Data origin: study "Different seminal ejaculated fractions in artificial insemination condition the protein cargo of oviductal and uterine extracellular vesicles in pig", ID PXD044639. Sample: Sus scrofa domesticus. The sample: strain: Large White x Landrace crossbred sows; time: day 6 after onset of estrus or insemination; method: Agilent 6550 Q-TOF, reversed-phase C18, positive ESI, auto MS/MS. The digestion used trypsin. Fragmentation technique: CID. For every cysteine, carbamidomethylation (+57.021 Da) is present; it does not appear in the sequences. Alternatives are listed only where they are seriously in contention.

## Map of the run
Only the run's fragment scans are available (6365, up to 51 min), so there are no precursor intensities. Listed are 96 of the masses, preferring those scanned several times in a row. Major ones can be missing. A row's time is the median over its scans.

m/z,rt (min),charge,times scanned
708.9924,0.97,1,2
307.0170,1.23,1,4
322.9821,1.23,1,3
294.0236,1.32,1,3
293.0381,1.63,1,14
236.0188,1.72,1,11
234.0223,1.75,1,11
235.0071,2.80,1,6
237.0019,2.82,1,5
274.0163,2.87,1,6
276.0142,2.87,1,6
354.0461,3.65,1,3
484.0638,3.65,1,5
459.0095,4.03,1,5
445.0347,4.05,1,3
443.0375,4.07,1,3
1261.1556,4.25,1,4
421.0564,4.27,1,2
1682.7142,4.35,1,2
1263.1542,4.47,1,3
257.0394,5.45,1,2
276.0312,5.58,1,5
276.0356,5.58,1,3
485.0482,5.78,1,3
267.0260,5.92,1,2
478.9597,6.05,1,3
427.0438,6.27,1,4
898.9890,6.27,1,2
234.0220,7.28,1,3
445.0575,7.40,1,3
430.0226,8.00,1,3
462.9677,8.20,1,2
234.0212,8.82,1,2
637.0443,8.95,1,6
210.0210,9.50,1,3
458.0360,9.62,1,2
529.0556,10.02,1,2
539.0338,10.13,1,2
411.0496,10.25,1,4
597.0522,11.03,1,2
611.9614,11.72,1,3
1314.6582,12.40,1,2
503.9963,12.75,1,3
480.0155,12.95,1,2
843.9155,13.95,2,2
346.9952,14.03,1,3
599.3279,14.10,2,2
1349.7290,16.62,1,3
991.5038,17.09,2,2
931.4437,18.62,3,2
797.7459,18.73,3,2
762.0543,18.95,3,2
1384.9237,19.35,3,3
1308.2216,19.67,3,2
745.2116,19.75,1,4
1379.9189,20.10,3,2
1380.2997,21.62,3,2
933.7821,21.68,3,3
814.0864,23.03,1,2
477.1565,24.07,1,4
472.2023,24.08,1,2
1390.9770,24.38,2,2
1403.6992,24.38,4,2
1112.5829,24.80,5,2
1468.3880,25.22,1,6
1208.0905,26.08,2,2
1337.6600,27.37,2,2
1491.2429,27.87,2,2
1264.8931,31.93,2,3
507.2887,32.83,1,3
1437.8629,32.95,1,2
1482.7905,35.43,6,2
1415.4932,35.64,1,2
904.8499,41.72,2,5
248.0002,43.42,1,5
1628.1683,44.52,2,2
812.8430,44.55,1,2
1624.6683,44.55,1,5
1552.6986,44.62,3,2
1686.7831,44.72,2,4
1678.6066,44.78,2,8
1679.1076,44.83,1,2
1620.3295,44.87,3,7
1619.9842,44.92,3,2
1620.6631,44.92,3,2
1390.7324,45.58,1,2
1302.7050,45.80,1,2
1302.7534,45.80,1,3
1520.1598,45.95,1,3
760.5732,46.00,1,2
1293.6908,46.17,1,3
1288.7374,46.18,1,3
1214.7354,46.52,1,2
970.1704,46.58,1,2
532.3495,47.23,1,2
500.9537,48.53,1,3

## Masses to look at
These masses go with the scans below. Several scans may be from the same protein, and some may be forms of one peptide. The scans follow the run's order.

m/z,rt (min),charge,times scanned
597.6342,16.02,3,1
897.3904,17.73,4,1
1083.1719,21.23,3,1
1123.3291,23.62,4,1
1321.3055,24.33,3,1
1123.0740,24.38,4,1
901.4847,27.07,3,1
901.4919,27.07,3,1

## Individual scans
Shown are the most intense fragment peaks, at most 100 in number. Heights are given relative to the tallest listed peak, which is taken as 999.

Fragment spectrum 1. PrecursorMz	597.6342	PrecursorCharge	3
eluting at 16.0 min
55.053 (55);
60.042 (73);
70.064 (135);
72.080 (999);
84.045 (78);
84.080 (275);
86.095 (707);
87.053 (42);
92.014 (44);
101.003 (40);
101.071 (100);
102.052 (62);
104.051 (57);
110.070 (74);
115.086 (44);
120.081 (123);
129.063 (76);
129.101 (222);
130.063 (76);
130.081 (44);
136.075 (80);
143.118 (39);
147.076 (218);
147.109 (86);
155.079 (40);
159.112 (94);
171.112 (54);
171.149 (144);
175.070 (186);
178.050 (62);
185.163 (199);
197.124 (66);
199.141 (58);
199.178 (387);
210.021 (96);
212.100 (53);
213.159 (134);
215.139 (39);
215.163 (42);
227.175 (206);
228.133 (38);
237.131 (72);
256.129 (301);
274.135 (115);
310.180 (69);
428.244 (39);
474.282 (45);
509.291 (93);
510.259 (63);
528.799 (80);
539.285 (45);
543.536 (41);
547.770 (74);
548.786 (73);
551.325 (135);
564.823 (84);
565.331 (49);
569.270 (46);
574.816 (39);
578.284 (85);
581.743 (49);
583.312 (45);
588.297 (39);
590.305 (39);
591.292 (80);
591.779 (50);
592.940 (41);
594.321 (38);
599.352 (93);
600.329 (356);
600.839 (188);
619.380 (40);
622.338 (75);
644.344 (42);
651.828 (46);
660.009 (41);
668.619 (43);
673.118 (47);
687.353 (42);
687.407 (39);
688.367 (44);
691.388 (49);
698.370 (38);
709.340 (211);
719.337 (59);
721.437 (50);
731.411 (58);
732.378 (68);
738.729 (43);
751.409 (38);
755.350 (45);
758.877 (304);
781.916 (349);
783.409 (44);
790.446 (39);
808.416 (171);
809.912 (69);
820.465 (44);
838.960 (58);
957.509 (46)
Fragment matches: y2 +YK at 310.180 | y5 +PVL at 619.380 | y7 +SN at 820.465 | y8 +H at 957.509 | y9++ +V at 528.799 | y10++ +M at 594.321 | y11++ +D at 651.828 | y12++ +D at 709.340 | y13++ +V at 758.877 | y14++ +V at 808.416 | b2 +SS at 175.070 | b3 +V at 274.135 | y1-H2O at 129.101 | b3-H2O at 256.129 | a2 at 147.076 | p-H2O+++ at 591.292 | immonium P at 70.064 | immonium V at 72.080 | immonium K-NH3 at 84.080 | immonium L/I at 86.095 | immonium M at 104.051 | immonium H at 110.070 | immonium Y at 136.075
Top hit: SSVVDDMVHSNPVLYK selected as M+1
Probability: 99%

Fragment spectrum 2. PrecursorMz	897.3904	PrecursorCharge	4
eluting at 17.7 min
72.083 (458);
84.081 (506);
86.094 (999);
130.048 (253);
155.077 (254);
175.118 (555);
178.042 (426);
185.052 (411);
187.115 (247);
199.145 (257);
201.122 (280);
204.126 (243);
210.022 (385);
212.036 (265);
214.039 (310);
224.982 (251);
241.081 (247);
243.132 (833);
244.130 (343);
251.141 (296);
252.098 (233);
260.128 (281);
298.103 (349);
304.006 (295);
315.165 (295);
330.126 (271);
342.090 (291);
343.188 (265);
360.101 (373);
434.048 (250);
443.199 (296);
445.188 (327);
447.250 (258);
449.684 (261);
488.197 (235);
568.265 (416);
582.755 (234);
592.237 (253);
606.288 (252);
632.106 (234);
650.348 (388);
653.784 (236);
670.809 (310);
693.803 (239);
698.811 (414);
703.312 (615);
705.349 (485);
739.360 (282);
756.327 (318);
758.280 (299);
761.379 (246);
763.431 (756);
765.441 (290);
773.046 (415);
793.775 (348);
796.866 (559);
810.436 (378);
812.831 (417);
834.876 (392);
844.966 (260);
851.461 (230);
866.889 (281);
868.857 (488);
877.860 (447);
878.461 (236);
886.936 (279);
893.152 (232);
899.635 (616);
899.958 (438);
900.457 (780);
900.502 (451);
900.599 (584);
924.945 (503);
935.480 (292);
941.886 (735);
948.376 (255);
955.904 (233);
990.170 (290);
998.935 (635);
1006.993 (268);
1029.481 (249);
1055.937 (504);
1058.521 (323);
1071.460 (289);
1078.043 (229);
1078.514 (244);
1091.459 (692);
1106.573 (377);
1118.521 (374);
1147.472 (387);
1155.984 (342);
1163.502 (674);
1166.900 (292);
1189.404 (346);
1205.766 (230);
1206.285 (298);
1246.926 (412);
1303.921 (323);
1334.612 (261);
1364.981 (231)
Fragment matches: y1 +R at 175.118 | y5 at 650.348 | y7 +ID at 878.461 | y14++ at 812.831 | y16++ +EE at 941.886 | y18++ +DL at 1055.937 | y19++ +A at 1091.459 | y20++ +E at 1155.984 | b3 +KAD at 315.165 | b5 +YQ at 606.288 | b6 +V at 705.349 | b10 at 1163.502 | y11-H2O++ at 653.784 | y15-NH3++ at 868.857 | y20-NH3++ at 1147.472 | p-NH3++++ at 893.152 | int. VDD at 330.126 | int. DDE-H2O at 342.090 | int. DDE at 360.101 | immonium V at 72.083 | immonium K-NH3 at 84.081 | immonium L/I at 86.094
Top hit: KADYQVVDDEIEADLEENDASEDDIDDGFRR
Probability: 90%

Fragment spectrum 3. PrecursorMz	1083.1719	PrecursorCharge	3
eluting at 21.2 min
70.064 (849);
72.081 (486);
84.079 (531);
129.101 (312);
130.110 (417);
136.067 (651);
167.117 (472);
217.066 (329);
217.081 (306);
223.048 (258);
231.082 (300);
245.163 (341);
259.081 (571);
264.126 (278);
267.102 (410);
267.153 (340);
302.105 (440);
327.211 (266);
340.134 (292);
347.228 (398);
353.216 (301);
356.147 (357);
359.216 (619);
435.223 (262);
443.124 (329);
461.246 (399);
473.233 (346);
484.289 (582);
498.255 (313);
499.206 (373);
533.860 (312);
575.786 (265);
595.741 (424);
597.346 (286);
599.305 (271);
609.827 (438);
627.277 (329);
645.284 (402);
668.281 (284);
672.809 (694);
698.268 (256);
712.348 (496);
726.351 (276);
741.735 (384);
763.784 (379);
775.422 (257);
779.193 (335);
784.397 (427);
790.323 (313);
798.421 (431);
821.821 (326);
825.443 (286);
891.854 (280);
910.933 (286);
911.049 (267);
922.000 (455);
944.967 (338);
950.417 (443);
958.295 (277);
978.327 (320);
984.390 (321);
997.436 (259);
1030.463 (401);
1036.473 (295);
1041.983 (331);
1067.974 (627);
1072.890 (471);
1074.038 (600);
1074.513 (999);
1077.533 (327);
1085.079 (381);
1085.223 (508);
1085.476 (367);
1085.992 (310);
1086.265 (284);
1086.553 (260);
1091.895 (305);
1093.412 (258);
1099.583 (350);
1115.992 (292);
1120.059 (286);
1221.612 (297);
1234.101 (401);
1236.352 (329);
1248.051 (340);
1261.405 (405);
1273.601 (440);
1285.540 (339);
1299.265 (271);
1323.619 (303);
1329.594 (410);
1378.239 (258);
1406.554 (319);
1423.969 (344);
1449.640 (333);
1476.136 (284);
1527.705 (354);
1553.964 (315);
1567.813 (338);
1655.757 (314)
Fragment matches: y3 +LSK at 347.228 | y4 +H at 484.289 | y10 at 1099.583 | y14 at 1567.813 | y14++ at 784.397 | b12++ at 645.284 | y1-H2O at 129.101 | immonium P at 70.064 | immonium V at 72.081 | immonium K-NH3 at 84.079
Top hit: MGEDMHTIGFGIYEVPEELTGQTN(deam)IHLSK
Probability: 25%
Also possible: MGEDMHTIGFGIYEVPEELTGQ(deam)TNIHLSK, probability 25%

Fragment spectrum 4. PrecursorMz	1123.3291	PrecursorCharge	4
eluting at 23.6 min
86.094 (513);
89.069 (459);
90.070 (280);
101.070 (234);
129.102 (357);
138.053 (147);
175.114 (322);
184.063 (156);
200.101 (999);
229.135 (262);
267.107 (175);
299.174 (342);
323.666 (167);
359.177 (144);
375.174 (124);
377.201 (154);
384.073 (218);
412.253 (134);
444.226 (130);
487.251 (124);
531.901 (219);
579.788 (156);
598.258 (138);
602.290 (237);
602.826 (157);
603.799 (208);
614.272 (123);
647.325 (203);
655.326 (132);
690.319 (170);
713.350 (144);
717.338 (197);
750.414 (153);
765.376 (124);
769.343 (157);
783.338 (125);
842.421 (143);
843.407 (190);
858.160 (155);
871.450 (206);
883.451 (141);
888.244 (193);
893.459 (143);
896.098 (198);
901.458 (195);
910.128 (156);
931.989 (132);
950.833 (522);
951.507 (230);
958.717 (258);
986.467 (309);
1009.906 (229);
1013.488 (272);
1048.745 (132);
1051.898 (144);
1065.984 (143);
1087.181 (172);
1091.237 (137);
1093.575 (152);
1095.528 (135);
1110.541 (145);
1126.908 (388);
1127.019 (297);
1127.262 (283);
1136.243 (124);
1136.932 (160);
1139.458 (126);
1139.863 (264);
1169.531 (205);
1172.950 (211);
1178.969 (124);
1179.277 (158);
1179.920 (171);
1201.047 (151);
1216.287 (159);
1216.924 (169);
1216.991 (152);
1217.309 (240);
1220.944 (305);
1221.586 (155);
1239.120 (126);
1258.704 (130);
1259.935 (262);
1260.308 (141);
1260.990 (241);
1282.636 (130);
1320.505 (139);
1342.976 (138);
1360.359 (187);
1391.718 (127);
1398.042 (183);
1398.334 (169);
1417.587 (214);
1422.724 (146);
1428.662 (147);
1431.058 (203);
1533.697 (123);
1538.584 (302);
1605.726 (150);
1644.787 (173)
Fragment matches: no assignments
Top hit: no peptide assigned

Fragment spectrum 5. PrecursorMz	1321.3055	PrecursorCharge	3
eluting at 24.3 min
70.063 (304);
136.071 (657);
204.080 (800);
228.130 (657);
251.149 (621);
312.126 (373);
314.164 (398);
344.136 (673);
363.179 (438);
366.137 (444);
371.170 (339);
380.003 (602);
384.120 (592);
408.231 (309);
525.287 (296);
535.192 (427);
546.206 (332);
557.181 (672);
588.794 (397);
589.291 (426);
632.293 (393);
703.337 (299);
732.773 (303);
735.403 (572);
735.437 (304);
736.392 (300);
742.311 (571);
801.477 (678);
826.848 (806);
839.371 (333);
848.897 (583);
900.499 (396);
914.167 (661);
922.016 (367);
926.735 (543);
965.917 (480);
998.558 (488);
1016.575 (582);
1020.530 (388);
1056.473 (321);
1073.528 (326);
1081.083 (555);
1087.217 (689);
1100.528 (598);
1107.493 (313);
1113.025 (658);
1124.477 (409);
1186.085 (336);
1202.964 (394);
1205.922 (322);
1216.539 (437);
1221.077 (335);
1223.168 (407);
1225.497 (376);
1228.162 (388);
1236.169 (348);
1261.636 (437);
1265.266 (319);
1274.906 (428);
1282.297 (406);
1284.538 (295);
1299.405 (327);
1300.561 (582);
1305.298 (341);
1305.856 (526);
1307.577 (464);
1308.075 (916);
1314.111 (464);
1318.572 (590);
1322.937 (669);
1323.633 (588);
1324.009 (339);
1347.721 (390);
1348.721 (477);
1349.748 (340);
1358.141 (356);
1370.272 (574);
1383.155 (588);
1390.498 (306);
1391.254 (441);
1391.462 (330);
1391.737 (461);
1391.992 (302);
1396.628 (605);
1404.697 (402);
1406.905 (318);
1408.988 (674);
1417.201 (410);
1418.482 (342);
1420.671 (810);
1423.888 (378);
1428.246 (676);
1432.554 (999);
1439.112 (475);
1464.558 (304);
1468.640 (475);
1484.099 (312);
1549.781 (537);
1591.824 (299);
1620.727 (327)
Fragment matches: y7 at 735.403 | y10 +PAL at 1016.575 | y13 +PSF at 1347.721 | b18++ at 1056.473 | b19++ +L at 1113.025 | b22++ +FQD at 1308.075 | y10-H2O at 998.558 | y26-H2O++ at 1417.201 | b13-H2O++ at 826.848 | immonium P at 70.063 | y13 M+1 at 1348.721
Top hit: YLN(deam)QDYAELRDQCLEAGALFQDPSFPALPSSLGFK
Probability: 20%
Also possible: YLNQ(deam)DYAELRDQCLEAGALFQDPSFPALPSSLGFK, probability 15%; YLNQDYAELRDQ(deam)CLEAGALFQDPSFPALPSSLGFK, probability 10%

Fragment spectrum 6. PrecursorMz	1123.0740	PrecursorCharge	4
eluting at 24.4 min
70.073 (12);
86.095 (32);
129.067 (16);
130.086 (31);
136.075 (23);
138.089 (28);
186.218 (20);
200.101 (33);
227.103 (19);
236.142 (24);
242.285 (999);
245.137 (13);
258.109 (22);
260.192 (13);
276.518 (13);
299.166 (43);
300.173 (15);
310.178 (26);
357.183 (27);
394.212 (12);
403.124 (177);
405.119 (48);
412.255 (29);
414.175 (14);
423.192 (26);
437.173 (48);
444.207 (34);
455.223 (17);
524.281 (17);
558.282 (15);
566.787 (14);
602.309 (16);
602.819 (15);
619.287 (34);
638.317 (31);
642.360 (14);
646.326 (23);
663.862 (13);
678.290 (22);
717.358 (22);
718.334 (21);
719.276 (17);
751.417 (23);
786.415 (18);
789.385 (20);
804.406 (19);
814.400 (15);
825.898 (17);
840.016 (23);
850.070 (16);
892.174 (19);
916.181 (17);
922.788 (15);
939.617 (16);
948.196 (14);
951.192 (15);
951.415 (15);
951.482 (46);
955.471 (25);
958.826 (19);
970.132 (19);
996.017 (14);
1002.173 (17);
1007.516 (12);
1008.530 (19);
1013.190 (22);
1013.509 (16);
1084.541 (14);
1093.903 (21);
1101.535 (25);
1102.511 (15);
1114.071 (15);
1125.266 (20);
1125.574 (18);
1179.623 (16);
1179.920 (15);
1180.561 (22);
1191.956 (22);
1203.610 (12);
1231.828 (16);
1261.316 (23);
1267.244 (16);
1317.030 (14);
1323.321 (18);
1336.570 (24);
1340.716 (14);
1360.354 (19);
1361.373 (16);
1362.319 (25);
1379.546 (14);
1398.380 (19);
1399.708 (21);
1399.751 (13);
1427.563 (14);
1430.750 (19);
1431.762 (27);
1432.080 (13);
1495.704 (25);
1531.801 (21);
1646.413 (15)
Fragment matches: y6 at 646.326 | y7 +A at 717.358 | y11 at 1203.610 | y11++ at 602.309 | y18++ at 1008.530 | y36+++ at 1430.750 | b2 +AQ at 200.101 | b3 +V at 299.166 | b4 +L at 412.255 | b8 at 955.471 | y17-NH3++ at 951.482 | immonium L/I at 86.095 | immonium Y at 136.075
Top hit: AQVLDWELQEQLWPHMEALRPRPSVYIPEFIAANQSAR
Probability: 60%

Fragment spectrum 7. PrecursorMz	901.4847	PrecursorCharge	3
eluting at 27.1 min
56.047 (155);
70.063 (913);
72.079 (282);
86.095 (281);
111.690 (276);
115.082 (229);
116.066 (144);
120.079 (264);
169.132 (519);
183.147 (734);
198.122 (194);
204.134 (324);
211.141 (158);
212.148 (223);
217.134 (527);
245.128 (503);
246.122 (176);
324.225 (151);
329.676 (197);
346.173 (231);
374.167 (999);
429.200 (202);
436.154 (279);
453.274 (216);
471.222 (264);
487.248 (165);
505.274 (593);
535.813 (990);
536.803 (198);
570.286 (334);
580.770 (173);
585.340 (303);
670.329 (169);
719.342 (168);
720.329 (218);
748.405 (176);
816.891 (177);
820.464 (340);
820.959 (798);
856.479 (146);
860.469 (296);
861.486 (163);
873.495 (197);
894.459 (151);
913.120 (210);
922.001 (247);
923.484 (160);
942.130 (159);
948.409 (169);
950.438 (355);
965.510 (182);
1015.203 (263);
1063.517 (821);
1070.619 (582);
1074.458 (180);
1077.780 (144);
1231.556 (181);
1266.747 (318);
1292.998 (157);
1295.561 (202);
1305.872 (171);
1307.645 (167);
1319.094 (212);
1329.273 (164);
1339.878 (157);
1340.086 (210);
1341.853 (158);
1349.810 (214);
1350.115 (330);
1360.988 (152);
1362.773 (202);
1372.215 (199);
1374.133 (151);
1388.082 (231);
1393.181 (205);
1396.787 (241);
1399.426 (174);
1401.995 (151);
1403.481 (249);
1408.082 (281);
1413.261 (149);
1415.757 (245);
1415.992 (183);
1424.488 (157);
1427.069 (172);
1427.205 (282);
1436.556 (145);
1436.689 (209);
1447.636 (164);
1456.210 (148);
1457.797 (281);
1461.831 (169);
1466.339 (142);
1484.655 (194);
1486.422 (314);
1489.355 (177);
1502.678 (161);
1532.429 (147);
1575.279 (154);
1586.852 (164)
Fragment matches: y2 +GK at 204.134 | y5 +PGF at 505.274 | y10 at 1070.619 | y10++ at 535.813 | y11++ +V at 585.340 | y12 +P at 1266.747 | y15++ +PFE at 820.464 | b6 at 720.329 | b8 +MV at 950.438 | b9 +L at 1063.517 | b11 +PF at 1307.645 | b12 +E at 1436.689 | int. PII at 324.225 | int. PFE at 374.167 | int. PFEP at 471.222 | immonium P at 70.063 | immonium V at 72.079 | immonium L/I at 86.095 | immonium F at 120.079
Top hit: YGIRDDMVLPFEPVPIIEIPGFGK
Probability: 90%

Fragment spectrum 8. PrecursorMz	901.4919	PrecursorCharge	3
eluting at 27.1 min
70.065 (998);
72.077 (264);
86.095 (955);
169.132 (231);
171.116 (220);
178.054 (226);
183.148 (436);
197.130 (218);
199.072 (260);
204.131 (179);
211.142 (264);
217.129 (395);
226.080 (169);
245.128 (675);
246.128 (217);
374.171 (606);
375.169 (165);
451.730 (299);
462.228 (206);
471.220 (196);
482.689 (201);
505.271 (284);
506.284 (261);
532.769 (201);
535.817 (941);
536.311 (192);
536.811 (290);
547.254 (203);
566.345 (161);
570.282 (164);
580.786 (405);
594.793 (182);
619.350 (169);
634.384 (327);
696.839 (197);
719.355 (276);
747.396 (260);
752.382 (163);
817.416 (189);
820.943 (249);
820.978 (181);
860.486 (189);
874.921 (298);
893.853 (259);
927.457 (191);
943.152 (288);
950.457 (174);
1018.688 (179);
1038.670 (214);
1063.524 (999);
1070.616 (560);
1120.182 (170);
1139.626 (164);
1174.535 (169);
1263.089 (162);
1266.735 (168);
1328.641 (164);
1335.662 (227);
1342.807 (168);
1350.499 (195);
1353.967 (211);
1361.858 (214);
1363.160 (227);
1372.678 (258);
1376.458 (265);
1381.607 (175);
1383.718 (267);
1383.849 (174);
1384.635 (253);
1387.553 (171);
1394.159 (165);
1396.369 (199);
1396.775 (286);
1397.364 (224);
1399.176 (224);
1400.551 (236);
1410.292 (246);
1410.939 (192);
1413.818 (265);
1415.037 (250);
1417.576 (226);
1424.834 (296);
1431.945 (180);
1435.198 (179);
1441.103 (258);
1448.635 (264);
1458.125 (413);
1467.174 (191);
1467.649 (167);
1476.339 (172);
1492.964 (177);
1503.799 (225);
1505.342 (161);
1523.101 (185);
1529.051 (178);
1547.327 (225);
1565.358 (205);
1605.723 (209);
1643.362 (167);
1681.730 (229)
The same precursor as scan 7 and at about the same time. Shared peaks include that scan's b8, b9, y2, y5, y10, y10++ and y12.
Fragment matches: y2 +GK at 204.131 | y5 +PGF at 505.271 | y7 +EI at 747.396 | y8 +I at 860.486 | y10 +PI at 1070.616 | y10++ at 535.817 | y12 +PV at 1266.735 | b8 at 950.457 | b9 +L at 1063.524 | b10++ +P at 580.786 | int. PFEP at 471.220 | immonium P at 70.065 | immonium V at 72.077 | immonium L/I at 86.095
Top hit: YGIRDDMVLPFEPVPIIEIPGFGK
Probability: 90%

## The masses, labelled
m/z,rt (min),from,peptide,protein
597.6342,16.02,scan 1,SSVVDDMVHSNPVLYK selected as M+1,ISYNA1
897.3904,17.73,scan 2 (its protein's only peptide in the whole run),KADYQVVDDEIEADLEENDASEDDIDDGFRR,Calpain-2 catalytic subunit (A0A8D1V4E1) (rests on one peptide)
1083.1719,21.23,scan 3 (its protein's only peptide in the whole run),MGEDMHTIGFGIYEVPEELTGQTN(deam)IHLSK (only a guess),"Calpain-2 catalytic subunit (A0A8D1V4E1), if the peptide is right (rests on one peptide)"
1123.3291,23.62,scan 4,no label,-
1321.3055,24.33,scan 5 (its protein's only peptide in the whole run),YLN(deam)QDYAELRDQCLEAGALFQDPSFPALPSSLGFK (only a guess),"Calpain-2 catalytic subunit (A0A8D1V4E1), if the peptide is right (rests on one peptide)"
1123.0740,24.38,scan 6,AQVLDWELQEQLWPHMEALRPRPSVYIPEFIAANQSAR (uncertain),"ISYNA1, if the peptide is right"
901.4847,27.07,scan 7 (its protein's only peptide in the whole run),YGIRDDMVLPFEPVPIIEIPGFGK,"Leucine--tRNA ligase, cytoplasmic (A0A8D1IU79) (rests on one peptide)"
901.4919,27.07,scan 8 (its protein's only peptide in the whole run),YGIRDDMVLPFEPVPIIEIPGFGK,"Leucine--tRNA ligase, cytoplasmic (A0A8D1IU79) (rests on one peptide)"